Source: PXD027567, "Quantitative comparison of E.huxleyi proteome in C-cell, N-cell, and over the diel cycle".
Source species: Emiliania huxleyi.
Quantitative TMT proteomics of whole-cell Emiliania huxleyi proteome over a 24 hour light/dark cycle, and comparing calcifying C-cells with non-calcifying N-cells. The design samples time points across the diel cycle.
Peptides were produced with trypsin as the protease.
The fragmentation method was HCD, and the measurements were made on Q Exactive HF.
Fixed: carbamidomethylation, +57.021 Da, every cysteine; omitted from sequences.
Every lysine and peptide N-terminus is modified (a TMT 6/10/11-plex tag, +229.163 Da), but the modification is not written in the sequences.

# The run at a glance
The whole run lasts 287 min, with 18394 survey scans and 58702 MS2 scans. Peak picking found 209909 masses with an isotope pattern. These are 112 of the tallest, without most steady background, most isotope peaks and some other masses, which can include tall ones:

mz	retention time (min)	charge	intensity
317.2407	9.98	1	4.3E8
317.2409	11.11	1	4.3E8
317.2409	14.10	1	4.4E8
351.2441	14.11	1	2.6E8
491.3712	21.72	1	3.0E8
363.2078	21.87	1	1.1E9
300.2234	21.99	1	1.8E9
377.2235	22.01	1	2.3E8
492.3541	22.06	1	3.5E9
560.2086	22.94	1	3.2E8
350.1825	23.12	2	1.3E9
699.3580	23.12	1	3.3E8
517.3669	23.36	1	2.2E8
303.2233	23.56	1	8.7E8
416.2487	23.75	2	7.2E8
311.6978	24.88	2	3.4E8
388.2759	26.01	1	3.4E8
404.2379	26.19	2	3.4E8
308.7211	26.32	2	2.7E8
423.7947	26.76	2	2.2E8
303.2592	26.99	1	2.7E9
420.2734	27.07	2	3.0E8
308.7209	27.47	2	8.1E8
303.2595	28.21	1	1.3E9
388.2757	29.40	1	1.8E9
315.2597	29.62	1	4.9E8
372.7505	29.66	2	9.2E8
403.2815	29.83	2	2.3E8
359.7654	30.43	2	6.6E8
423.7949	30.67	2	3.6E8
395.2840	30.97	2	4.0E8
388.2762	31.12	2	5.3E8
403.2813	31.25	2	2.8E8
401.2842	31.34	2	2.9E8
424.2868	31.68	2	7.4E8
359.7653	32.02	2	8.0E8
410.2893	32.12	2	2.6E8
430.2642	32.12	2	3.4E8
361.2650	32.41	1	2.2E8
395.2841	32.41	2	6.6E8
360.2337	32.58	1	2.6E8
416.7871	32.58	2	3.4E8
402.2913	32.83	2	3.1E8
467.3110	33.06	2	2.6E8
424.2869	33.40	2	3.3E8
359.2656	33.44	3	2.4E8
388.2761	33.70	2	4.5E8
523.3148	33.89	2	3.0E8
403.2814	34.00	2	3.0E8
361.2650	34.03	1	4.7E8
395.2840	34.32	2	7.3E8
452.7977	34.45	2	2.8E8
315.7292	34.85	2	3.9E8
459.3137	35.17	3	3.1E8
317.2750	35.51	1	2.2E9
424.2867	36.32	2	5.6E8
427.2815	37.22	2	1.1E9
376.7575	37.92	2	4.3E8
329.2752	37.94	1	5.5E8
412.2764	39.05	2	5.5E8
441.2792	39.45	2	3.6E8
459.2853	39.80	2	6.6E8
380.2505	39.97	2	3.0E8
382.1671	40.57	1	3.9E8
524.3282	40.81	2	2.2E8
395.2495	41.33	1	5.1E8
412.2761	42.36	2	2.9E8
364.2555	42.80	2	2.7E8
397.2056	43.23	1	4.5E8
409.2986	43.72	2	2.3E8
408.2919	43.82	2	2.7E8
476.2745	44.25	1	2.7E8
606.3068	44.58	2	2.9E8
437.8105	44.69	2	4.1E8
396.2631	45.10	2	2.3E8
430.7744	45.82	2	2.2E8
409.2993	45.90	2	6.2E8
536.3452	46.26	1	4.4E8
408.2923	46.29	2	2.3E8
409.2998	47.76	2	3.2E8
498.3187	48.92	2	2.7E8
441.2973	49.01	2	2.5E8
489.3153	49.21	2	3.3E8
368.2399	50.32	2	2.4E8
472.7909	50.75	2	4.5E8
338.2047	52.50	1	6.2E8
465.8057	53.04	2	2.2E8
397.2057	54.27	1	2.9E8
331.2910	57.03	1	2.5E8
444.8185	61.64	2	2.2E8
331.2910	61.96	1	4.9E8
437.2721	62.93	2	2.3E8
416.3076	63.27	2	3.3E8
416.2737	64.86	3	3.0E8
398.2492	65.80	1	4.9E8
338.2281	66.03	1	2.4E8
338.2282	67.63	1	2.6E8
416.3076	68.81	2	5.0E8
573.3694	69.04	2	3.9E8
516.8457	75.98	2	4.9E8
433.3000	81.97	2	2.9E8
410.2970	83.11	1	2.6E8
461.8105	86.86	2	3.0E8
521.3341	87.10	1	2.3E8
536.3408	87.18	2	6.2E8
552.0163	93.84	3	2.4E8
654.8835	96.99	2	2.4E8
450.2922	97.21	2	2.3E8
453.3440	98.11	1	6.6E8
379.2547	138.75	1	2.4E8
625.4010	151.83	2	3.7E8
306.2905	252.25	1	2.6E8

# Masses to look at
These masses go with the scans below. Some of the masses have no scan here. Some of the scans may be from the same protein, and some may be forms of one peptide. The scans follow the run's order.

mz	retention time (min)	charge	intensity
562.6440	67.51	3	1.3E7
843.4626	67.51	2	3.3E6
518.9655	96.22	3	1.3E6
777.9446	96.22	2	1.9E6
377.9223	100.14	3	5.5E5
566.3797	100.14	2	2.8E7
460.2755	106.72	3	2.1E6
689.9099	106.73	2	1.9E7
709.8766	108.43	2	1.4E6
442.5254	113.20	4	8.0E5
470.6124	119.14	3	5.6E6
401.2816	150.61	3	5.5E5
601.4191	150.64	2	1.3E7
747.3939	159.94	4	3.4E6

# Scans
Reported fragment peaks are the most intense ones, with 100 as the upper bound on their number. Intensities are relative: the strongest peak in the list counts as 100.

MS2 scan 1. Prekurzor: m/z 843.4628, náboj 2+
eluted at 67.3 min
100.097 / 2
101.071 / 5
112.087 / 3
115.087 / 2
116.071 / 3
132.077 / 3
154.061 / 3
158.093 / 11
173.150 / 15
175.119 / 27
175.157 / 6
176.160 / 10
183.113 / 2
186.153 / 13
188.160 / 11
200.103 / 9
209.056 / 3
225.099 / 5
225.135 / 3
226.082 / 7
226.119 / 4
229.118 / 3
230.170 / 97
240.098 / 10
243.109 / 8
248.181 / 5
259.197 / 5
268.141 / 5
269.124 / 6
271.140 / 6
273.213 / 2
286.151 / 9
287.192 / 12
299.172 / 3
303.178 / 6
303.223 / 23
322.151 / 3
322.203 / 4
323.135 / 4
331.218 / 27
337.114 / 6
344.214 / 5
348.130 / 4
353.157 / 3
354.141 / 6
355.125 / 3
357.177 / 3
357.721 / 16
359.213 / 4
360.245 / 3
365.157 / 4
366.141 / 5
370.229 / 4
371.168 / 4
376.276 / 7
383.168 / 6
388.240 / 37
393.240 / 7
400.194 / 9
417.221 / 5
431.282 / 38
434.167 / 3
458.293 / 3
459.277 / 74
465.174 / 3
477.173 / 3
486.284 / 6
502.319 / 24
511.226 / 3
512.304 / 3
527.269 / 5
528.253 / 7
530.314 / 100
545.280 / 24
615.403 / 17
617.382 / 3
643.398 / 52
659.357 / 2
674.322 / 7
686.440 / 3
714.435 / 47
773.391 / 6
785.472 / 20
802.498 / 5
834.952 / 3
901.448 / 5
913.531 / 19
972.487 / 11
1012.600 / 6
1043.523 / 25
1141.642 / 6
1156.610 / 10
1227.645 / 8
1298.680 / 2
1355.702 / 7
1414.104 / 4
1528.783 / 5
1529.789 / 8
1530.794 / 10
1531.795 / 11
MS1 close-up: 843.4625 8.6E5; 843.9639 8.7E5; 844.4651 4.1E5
Candidates, best first:
* TGAAIAAQVEQNQR	near certain
Peaks accounted for: 101.071 (imm Q), 112.087 (imm R-NH3), 158.093 (y1-NH3), 175.119 (y1), 200.103 (internal AQ), 229.118 (internal VE), 230.170 (tag ion), 243.109 (internal QN), 271.140 (internal AAQ), 286.151 (y2-NH3), 299.172 (internal AQV), 303.178 (y2), 303.223 (a1), 331.218 (b1), 357.177 (internal QVE), 360.245 (a2), 370.229 (b2-H2O), 371.168 (internal QNQ), 388.240 (b2), 400.194 (y3-NH3), 417.221 (y3), 431.282 (a3), 459.277 (b3), 502.319 (a4), 512.304 (b4-H2O), 527.269 (y4-H2O), 528.253 (y4-NH3), 530.314 (b4), 545.280 (y4), 615.403 (a5), 643.398 (b5), 674.322 (y5), 686.440 (a6), 714.435 (b6), 773.391 (y6), 785.472 (b7), 834.952 (parent-NH3 2+), 901.448 (y7), 913.531 (b8), 972.487 (y8), 1012.600 (b9), 1043.523 (y9), 1141.642 (b10), 1156.610 (y10), 1227.645 (y11), 1298.680 (y12), 1355.702 (y13)

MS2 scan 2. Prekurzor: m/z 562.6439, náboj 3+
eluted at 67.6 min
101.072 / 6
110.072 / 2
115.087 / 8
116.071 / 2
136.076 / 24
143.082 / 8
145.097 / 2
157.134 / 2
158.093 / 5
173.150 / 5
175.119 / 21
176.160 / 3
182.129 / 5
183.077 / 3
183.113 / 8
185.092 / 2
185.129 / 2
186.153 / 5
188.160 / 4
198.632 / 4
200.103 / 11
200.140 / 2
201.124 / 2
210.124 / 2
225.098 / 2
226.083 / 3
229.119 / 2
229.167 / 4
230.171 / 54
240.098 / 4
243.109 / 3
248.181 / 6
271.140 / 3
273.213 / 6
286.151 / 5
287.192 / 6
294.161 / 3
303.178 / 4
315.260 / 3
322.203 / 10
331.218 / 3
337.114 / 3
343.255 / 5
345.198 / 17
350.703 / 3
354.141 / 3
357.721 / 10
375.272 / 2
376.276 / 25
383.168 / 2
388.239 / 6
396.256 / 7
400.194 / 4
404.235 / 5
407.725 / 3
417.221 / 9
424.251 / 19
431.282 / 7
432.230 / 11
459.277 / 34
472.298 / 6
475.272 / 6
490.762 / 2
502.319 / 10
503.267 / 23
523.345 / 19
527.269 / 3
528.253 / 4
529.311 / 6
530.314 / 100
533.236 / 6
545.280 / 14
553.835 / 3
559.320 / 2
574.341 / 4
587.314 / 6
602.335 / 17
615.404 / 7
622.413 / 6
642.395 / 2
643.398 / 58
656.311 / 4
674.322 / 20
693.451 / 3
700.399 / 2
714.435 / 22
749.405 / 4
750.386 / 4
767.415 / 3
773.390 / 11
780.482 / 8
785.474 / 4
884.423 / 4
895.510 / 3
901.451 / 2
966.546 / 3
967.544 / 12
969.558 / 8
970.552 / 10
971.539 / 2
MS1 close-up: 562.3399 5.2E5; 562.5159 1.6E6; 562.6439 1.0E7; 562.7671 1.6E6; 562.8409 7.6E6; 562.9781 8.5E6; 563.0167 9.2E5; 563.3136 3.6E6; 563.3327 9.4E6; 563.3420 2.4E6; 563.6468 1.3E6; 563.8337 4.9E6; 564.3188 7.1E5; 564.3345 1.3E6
Same neutral mass as scan 1, at another charge and at about the same time. Recurring here: that scan's b7, y1, y2, y3, y4, y5, y6 and y7.
Candidates, best first:
* TGAAIAAQVEQNQR	near certain
Peaks accounted for: 101.072 (imm Q), 158.093 (y1-NH3), 175.119 (y1), 200.103 (internal GAA), 230.171 (tag ion), 271.140 (internal AAQ), 286.151 (y2-NH3), 303.178 (y2), 331.218 (b1), 388.239 (b2), 400.194 (y3-NH3), 417.221 (y3), 431.282 (a3), 459.277 (b3), 502.319 (a4), 527.269 (y4-H2O), 528.253 (y4-NH3), 530.314 (b4), 545.280 (y4), 615.404 (a5), 643.398 (b5), 656.311 (y5-H2O), 674.322 (y5), 714.435 (b6), 773.390 (y6), 785.474 (b7), 884.423 (y7-NH3), 901.451 (y7)

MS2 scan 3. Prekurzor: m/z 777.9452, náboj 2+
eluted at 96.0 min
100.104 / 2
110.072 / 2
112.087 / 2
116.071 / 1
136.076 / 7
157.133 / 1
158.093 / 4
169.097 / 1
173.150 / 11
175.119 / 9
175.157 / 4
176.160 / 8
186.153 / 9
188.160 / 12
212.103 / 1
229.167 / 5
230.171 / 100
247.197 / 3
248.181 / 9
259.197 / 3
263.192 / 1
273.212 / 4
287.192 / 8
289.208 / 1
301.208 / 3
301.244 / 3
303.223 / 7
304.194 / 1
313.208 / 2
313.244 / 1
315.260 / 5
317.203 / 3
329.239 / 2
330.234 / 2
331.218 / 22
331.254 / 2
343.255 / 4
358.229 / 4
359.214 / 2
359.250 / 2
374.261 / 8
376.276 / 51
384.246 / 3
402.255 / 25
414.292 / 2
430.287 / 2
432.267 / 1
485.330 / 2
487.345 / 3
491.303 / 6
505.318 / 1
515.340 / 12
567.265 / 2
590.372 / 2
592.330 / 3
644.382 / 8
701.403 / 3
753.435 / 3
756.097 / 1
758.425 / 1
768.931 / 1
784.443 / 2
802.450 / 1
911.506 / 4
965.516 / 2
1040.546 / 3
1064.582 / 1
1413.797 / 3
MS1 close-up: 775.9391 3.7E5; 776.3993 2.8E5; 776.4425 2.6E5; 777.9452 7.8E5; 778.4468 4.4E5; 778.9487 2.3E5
Candidates, best first:
* TAIEGTYVDK	near certain
Peaks accounted for: 136.076 (imm Y), 230.171 (tag ion), 303.223 (a1), 331.218 (b1), 359.250 (y1-NH3), 374.261 (a2), 376.276 (y1), 384.246 (b2-H2O), 402.255 (b2), 487.345 (a3), 491.303 (y2), 515.340 (b3), 590.372 (y3), 644.382 (b4), 701.403 (b5), 753.435 (y4), 768.931 (parent-H2O 2+), 784.443 (b6-H2O), 802.450 (b6), 911.506 (y6), 965.516 (b7), 1040.546 (y7), 1064.582 (b8)

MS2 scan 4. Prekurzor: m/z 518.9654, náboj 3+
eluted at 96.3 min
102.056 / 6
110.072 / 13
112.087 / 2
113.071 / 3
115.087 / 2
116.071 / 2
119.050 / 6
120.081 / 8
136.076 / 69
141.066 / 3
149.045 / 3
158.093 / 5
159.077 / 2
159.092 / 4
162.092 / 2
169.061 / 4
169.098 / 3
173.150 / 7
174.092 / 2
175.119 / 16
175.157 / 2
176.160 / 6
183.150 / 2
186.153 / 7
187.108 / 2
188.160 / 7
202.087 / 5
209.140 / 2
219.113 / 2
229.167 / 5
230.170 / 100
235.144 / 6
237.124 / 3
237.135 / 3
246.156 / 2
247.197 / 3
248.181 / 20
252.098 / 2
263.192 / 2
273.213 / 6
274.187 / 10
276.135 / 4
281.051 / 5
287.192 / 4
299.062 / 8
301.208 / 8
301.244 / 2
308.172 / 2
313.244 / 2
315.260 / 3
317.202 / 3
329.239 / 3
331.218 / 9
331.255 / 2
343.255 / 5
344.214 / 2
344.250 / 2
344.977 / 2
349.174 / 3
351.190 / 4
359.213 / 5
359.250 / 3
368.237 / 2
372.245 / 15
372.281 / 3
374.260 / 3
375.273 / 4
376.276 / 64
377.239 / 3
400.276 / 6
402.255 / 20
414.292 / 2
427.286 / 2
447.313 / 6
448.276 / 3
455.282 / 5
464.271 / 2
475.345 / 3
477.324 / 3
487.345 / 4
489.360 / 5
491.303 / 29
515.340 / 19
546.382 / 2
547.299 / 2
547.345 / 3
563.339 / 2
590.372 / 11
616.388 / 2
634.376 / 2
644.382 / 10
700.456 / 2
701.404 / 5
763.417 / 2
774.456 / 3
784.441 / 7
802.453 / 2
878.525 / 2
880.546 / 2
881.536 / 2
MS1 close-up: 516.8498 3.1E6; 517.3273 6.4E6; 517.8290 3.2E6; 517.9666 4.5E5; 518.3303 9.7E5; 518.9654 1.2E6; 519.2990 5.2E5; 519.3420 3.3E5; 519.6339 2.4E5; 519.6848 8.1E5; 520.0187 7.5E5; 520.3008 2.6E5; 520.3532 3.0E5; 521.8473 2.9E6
Same neutral mass as scan 3, in a different charge state and at about the same time. Shared peaks include scan 3's b2, b3, b4, b5, b6, y1, y2 and y3.
Candidates, best first:
* TAIEGTYVDK	near certain
Peaks accounted for: 102.056 (imm E), 136.076 (imm Y), 230.170 (tag ion), 246.156 (y2 2+), 331.218 (b1), 359.250 (y1-NH3), 374.260 (a2), 376.276 (y1), 402.255 (b2), 487.345 (a3), 491.303 (y2), 515.340 (b3), 590.372 (y3), 616.388 (a4), 644.382 (b4), 701.404 (b5), 774.456 (a6), 784.441 (b6-H2O), 802.453 (b6)

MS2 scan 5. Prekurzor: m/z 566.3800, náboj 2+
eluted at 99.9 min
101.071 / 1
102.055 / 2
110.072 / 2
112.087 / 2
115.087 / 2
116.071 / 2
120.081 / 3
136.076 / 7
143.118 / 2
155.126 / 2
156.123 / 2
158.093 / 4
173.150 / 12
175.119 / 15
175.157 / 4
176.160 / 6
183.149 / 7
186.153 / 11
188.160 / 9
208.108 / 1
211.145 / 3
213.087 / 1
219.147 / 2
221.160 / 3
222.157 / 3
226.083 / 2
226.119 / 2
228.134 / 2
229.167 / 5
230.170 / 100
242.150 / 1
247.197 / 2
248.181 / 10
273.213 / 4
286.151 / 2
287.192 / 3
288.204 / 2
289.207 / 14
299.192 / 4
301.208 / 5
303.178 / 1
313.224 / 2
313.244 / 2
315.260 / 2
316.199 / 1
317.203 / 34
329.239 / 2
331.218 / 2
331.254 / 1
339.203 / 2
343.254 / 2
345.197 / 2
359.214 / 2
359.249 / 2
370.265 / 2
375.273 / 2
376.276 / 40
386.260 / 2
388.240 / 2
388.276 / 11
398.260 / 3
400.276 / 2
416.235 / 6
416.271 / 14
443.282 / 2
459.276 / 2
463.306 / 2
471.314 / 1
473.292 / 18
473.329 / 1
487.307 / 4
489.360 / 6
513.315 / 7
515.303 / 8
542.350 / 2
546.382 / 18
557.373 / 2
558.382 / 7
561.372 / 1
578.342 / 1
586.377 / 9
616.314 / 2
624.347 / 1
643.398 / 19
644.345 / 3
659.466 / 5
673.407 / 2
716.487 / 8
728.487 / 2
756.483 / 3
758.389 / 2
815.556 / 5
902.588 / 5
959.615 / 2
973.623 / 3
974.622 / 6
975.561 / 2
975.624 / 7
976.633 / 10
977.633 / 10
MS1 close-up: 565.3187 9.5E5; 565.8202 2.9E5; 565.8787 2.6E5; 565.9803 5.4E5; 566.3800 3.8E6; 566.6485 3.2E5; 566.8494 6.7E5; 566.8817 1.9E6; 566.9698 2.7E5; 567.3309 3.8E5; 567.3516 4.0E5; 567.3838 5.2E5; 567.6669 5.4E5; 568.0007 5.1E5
Candidates, best first:
* SVGLGIK	near certain
Peaks accounted for: 228.134 (internal GLG), 230.170 (tag ion), 289.207 (a1), 317.203 (b1), 359.249 (y1-NH3), 376.276 (y1), 388.276 (a2), 398.260 (b2-H2O), 416.271 (b2), 473.292 (b3), 489.360 (y2), 546.382 (y3), 557.373 (parent-H2O 2+), 558.382 (a4), 586.377 (b4), 643.398 (b5), 659.466 (y4), 716.487 (y5), 728.487 (a6), 756.483 (b6), 815.556 (y6)

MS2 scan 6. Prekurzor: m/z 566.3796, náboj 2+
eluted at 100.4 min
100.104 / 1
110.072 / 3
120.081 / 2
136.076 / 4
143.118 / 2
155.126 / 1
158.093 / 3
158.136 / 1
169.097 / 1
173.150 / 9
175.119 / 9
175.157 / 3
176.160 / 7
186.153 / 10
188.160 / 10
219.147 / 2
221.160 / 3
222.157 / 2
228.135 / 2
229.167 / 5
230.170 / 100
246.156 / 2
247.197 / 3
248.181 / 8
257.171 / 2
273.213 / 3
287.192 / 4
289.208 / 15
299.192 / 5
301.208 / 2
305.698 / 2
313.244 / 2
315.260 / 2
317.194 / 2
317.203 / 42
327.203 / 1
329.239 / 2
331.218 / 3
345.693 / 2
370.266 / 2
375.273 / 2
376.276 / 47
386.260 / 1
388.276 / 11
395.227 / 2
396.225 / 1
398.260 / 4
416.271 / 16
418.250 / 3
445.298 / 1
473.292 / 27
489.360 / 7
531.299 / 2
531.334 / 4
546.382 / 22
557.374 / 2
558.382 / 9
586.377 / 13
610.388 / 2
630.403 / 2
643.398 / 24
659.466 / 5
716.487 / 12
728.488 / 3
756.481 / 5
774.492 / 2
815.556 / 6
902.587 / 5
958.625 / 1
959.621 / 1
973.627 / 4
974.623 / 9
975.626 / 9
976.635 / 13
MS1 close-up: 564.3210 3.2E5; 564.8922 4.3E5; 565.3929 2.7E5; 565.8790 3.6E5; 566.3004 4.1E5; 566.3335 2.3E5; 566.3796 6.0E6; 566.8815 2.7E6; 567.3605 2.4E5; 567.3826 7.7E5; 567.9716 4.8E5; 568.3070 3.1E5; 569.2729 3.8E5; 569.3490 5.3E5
The same precursor as scan 5. Recurring here: scan 5's b5, b6, y1, y2, y3, y4, y5 and y6.
Candidates, best first:
* SVGLGIK	near certain
Peaks accounted for: 228.135 (internal GLG), 230.170 (tag ion), 289.208 (a1), 317.203 (b1), 327.203 (internal VGLG), 376.276 (y1), 388.276 (a2), 398.260 (b2-H2O), 416.271 (b2), 445.298 (a3), 473.292 (b3), 489.360 (y2), 546.382 (y3), 557.374 (parent-H2O 2+), 558.382 (a4), 586.377 (b4), 643.398 (b5), 659.466 (y4), 716.487 (y5), 728.488 (a6), 756.481 (b6), 815.556 (y6)

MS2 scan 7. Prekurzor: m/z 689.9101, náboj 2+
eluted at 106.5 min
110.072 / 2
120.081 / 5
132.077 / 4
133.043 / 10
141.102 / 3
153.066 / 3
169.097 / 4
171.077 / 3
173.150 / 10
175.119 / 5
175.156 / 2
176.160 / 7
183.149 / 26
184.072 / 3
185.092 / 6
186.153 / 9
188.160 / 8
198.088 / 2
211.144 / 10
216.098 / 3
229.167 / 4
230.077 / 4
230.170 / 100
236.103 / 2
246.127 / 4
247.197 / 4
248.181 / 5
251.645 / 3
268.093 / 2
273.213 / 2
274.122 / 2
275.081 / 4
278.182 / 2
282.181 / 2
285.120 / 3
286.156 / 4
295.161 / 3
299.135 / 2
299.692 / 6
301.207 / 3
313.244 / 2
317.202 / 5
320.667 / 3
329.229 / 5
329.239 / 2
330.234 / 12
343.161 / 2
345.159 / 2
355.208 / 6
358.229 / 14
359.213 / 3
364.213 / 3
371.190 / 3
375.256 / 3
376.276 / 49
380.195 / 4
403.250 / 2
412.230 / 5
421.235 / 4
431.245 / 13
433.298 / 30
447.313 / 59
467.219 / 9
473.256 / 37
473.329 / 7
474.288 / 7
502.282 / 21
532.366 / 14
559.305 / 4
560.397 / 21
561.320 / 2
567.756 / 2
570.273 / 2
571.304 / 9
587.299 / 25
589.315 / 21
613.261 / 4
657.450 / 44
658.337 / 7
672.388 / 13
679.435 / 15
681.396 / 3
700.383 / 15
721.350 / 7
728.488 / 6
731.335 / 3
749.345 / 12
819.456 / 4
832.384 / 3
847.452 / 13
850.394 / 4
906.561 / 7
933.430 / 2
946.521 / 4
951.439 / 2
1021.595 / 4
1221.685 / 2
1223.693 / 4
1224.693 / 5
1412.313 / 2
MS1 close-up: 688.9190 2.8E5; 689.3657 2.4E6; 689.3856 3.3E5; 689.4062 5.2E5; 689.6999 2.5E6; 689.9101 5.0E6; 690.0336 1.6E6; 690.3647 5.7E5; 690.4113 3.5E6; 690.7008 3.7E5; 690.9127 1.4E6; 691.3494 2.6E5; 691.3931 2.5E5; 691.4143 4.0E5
Candidates, best first:
* QDNIFVGK	near certain
Peaks accounted for: 120.081 (imm F), 230.170 (tag ion), 330.234 (a1), 343.161 (internal DNI), 358.229 (b1), 376.276 (y1), 433.298 (y2), 473.256 (b2), 532.366 (y3), 559.305 (a3), 570.273 (b3-NH3), 587.299 (b3), 672.388 (a4), 679.435 (y4), 681.396 (parent-NH3 2+), 700.383 (b4), 819.456 (a5), 847.452 (b5), 906.561 (y6), 946.521 (b6), 1021.595 (y7)

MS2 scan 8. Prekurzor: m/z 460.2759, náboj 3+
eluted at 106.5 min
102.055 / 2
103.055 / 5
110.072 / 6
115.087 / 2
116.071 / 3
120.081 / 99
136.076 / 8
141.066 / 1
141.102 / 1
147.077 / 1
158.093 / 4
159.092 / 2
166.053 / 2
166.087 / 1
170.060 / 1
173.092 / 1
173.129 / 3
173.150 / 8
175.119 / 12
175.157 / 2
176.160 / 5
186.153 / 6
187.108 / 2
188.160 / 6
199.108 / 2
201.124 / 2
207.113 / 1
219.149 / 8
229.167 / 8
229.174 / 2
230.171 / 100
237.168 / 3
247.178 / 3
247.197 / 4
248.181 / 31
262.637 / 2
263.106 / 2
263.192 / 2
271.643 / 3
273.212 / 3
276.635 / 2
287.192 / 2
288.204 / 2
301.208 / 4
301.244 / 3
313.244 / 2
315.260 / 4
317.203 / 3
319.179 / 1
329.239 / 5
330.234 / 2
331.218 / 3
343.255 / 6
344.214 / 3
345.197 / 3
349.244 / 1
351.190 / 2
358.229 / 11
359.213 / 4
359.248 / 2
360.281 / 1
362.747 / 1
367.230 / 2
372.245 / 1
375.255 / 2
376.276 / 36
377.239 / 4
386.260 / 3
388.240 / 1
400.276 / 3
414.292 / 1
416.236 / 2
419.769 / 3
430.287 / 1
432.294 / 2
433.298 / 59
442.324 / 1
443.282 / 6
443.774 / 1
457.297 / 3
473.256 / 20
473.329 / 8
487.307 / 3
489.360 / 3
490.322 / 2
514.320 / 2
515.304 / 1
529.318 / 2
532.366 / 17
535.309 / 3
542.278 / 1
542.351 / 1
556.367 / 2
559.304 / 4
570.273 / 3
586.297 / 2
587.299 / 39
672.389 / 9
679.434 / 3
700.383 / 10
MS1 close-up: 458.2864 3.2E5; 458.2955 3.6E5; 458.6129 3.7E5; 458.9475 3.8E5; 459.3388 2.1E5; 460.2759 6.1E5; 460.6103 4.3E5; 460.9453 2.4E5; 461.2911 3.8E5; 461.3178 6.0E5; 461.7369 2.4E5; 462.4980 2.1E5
The same neutral mass as scan 7, in a different charge state and at about the same time. Recurring here: that scan's b1, b2, b3, b4, y1, y2, y3 and y4.
Candidates, best first:
* QDNIFVGK	near certain
Peaks accounted for: 120.081 (imm F), 230.171 (tag ion), 330.234 (a1), 358.229 (b1), 359.248 (y1-NH3), 376.276 (y1), 433.298 (y2), 473.256 (b2), 532.366 (y3), 559.304 (a3), 570.273 (b3-NH3), 587.299 (b3), 672.389 (a4), 679.434 (y4), 700.383 (b4)

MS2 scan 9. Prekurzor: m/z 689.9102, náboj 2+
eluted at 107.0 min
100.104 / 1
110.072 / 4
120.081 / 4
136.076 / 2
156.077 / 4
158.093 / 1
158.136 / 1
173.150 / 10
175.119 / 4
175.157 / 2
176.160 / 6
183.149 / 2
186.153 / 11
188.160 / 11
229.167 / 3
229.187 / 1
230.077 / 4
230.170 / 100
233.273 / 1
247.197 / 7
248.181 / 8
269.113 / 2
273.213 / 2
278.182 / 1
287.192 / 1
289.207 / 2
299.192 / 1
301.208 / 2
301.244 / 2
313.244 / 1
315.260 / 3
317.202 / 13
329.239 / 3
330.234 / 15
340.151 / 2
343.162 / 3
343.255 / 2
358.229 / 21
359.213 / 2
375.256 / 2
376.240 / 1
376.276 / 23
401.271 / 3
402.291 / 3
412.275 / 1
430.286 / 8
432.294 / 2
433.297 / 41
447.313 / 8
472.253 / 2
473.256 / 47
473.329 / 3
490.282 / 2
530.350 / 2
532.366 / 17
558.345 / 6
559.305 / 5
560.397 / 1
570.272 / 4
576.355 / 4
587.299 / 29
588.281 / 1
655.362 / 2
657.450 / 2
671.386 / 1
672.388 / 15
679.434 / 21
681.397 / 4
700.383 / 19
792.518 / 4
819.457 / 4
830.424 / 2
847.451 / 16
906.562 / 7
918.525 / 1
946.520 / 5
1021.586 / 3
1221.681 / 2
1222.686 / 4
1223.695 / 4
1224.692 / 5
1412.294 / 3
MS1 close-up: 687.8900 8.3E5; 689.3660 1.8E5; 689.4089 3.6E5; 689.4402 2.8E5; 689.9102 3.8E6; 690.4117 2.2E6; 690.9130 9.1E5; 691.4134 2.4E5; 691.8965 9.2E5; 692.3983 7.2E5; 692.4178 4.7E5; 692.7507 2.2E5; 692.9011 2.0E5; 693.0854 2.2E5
The same neutral mass as scan 8, at another charge. Recurring here: that scan's b1, b2, b3, b4, y1, y2, y3 and y4.
Candidates, best first:
* QDNIFVGK	near certain
Peaks accounted for: 120.081 (imm F), 230.077 (internal DN), 230.170 (tag ion), 330.234 (a1), 343.162 (internal DNI), 358.229 (b1), 376.276 (y1), 433.297 (y2), 473.256 (b2), 532.366 (y3), 559.305 (a3), 570.272 (b3-NH3), 587.299 (b3), 672.388 (a4), 679.434 (y4), 681.397 (parent-NH3 2+), 700.383 (b4), 792.518 (y5), 819.457 (a5), 830.424 (b5-NH3), 847.451 (b5), 906.562 (y6), 918.525 (a6), 946.520 (b6), 1021.586 (y7)

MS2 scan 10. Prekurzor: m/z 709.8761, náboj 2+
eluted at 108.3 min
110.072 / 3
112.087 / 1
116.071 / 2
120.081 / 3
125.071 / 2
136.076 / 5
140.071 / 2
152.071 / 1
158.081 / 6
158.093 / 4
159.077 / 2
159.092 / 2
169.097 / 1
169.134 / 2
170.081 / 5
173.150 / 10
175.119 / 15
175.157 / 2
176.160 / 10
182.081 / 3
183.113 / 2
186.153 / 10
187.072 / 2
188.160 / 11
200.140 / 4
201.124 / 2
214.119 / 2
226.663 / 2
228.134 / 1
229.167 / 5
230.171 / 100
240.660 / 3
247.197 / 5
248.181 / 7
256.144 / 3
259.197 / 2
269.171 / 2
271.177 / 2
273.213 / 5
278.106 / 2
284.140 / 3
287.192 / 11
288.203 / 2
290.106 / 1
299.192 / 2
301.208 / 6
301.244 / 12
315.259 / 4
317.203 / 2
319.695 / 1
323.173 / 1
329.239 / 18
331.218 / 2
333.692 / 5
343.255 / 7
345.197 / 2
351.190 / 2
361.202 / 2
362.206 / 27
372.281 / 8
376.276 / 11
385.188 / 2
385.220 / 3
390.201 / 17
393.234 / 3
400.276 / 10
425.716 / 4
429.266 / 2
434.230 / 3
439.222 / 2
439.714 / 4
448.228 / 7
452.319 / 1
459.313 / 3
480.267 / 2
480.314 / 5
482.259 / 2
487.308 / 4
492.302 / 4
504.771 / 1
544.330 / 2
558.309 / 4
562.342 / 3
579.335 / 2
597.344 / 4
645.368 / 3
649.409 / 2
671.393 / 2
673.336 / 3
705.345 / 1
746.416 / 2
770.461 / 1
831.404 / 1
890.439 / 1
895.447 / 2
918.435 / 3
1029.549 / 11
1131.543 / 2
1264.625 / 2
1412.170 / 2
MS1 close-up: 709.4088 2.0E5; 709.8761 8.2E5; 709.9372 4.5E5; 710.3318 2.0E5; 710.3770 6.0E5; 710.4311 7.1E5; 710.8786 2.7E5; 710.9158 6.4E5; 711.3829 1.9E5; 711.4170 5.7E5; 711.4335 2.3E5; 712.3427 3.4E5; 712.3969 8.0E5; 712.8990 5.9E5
Candidates, best first:
* CPWTGSVNIR	near certain
Peaks accounted for: 112.087 (imm R-NH3), 158.093 (y1-NH3), 159.092 (imm W), 175.119 (y1), 230.171 (tag ion), 271.177 (y2-NH3), 288.203 (y2), 362.206 (a1), 385.220 (y3-NH3), 390.201 (b1), 645.368 (y6), 673.336 (b3), 746.416 (y7), 831.404 (b5), 890.439 (a6), 918.435 (b6), 1029.549 (y9), 1131.543 (b8)

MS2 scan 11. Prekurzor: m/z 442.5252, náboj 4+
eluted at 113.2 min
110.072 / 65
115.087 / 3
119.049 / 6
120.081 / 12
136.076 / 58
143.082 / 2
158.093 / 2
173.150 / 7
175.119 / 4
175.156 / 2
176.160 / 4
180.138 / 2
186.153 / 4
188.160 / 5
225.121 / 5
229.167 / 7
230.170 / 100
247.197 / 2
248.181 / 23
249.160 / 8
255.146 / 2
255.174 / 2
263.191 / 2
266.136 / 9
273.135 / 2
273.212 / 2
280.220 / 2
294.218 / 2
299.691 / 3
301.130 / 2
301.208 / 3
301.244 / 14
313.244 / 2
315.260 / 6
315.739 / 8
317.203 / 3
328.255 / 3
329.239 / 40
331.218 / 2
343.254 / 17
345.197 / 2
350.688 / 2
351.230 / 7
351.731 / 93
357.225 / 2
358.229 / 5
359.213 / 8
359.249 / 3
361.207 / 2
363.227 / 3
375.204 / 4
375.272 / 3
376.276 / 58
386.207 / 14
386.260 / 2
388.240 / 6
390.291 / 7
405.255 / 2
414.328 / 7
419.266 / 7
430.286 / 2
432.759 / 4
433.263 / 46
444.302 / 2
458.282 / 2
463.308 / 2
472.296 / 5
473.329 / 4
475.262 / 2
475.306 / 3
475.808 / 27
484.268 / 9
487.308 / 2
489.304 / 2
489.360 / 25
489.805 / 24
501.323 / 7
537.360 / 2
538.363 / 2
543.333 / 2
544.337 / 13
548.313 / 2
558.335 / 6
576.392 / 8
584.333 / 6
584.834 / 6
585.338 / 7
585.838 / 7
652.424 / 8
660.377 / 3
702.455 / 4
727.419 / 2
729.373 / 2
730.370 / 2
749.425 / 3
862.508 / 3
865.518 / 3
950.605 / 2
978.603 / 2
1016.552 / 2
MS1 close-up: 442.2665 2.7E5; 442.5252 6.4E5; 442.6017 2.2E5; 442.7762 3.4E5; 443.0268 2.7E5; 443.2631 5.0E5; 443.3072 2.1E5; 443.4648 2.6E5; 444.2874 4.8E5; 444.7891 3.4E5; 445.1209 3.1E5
Candidates, best first:
* KDYLHYIK	near certain
Peaks accounted for: 110.072 (imm H), 136.076 (imm Y), 230.170 (tag ion), 273.135 (internal HY-CO), 294.218 (b1 2+), 301.130 (internal HY), 351.731 (b2 2+), 359.249 (y1-NH3), 376.276 (y1), 433.263 (b3 2+), 489.360 (y2), 489.805 (b4 2+), 558.335 (b5 2+), 652.424 (y3), 702.455 (b2), 865.518 (b3), 950.605 (a4), 978.603 (b4)

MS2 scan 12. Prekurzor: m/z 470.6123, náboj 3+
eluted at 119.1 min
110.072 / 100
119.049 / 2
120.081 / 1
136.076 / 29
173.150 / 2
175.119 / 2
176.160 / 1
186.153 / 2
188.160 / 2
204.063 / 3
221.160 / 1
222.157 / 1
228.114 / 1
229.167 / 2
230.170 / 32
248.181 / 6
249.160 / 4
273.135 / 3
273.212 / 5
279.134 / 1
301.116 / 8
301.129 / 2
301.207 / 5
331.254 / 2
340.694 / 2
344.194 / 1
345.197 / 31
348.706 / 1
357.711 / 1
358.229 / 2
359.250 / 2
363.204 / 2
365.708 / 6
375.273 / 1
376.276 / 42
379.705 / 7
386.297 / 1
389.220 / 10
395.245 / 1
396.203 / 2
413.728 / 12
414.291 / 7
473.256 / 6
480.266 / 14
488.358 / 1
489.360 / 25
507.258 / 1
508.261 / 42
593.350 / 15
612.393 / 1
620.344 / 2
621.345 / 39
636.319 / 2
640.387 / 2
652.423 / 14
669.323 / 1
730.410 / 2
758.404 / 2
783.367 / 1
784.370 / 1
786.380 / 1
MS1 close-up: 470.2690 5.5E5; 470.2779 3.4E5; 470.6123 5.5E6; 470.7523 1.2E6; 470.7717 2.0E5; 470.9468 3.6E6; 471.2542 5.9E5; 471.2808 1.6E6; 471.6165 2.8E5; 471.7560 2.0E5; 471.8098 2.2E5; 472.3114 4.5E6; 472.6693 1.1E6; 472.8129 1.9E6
Against scan 11, the neutral mass is about 357.26 Da lighter. The peaks in common include that scan's y1, y2 and y3. Shifted by that mass, divided by the ion's charge: scan 11's b2 to 345.197 (b1 here), b3 to 508.261 (b2 here), b4 to 621.345 (b3 here), b5 2+ to 379.705 (b4 2+ here).
Candidates, best first:
* DYLHYIK	near certain
Peaks accounted for: 110.072 (imm H), 136.076 (imm Y), 230.170 (tag ion), 273.135 (internal HY-CO), 301.129 (internal HY), 345.197 (b1), 359.250 (y1-NH3), 376.276 (y1), 379.705 (b4 2+), 395.245 (y4 2+), 480.266 (a2), 489.360 (y2), 508.261 (b2), 593.350 (a3), 621.345 (b3), 652.423 (y3), 730.410 (a4), 758.404 (b4)

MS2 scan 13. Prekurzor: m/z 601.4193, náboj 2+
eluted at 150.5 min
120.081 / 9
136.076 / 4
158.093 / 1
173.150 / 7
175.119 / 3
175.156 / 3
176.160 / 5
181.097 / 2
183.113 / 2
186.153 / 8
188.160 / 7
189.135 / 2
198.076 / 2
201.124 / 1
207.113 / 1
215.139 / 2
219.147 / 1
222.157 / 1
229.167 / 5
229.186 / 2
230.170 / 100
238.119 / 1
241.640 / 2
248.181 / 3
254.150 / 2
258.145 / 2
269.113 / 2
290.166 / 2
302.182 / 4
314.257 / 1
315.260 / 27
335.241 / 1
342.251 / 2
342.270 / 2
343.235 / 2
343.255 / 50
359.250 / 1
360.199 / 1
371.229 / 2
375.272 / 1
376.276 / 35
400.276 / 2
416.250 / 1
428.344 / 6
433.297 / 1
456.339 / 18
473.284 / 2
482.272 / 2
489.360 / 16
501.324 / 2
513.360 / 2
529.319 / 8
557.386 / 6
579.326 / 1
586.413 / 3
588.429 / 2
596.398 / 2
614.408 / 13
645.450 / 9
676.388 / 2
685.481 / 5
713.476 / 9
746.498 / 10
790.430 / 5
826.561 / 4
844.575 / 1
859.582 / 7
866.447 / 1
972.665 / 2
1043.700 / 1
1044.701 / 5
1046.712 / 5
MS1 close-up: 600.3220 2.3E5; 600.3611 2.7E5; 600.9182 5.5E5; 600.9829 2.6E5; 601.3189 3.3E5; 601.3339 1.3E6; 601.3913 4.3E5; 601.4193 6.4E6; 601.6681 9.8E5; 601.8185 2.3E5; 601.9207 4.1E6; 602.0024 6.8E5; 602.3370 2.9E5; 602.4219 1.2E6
Candidates, best first:
* LITGVIK	very likely
Peaks accounted for: 215.139 (internal IT), 230.170 (tag ion), 258.145 (internal TGV), 315.260 (a1), 343.255 (b1), 359.250 (y1-NH3), 371.229 (internal ITGV), 376.276 (y1), 428.344 (a2), 456.339 (b2), 489.360 (y2), 557.386 (b3), 586.413 (a4), 588.429 (y3), 596.398 (b4-H2O), 614.408 (b4), 645.450 (y4), 685.481 (a5), 713.476 (b5), 746.498 (y5), 826.561 (b6), 859.582 (y6)

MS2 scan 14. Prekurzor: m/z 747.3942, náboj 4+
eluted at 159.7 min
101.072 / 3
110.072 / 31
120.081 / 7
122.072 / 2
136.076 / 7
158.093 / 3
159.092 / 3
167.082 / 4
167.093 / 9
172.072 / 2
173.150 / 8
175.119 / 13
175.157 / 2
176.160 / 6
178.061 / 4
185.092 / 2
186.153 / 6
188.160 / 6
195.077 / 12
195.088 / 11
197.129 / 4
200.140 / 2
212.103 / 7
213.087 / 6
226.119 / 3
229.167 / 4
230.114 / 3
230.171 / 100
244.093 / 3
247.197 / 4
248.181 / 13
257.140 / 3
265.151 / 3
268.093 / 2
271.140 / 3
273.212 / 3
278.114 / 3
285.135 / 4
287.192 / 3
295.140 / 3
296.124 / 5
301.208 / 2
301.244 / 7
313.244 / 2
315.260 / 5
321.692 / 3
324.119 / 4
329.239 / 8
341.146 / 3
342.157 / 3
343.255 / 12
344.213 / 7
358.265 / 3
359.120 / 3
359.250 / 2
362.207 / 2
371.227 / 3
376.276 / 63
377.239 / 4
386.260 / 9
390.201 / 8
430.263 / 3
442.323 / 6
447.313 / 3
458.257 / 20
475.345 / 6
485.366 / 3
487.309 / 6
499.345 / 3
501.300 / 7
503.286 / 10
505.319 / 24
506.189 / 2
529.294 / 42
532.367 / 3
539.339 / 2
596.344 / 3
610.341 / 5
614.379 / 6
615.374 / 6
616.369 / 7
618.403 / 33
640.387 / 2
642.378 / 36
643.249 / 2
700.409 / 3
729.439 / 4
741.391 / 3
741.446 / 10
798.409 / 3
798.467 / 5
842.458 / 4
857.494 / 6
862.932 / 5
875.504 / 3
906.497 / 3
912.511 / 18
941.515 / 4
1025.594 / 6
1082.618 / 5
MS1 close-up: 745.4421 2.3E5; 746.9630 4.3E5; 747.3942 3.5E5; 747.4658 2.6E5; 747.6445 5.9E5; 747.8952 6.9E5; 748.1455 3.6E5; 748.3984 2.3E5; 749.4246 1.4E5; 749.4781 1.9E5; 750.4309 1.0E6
Candidates, best first: no reliable match

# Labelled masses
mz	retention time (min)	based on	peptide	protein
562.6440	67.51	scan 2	TGAAIAAQVEQNQR	Small ribosomal subunit protein uS17 (R1D344)
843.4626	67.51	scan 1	TGAAIAAQVEQNQR	Small ribosomal subunit protein uS17 (R1D344)
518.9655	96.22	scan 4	TAIEGTYVDK	Small ribosomal subunit protein uS17 (R1D344)
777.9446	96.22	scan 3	TAIEGTYVDK	Small ribosomal subunit protein uS17 (R1D344)
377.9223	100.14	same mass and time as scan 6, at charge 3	SVGLGIK	Small ribosomal subunit protein uS17 (R1D344)
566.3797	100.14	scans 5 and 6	SVGLGIK	Small ribosomal subunit protein uS17 (R1D344)
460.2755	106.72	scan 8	QDNIFVGK	Small ribosomal subunit protein uS17 (R1D344)
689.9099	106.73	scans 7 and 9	QDNIFVGK	Small ribosomal subunit protein uS17 (R1D344)
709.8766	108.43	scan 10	CPWTGSVNIR	Small ribosomal subunit protein uS17 (R1D344)
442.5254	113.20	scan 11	KDYLHYIK	Small ribosomal subunit protein uS17 (R1D344)
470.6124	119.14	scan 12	DYLHYIK	Small ribosomal subunit protein uS17 (R1D344)
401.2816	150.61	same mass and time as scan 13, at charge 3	LITGVIK	Small ribosomal subunit protein uS17 (R1D344)
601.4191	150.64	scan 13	LITGVIK	Small ribosomal subunit protein uS17 (R1D344)
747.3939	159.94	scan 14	unknown	-

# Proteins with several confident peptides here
- Scans 1, 2, 3, 4, 5, 6, 7, 8, 9, 10, 11, 12 and 13: 8 peptides of Small ribosomal subunit protein uS17 (EMIHUDRAFT_448590, R1D344). These scans cover residues 2-15, 20-27, 45-51, 55-64, 66-75, 78-84 and 96-103 of its 163 residues.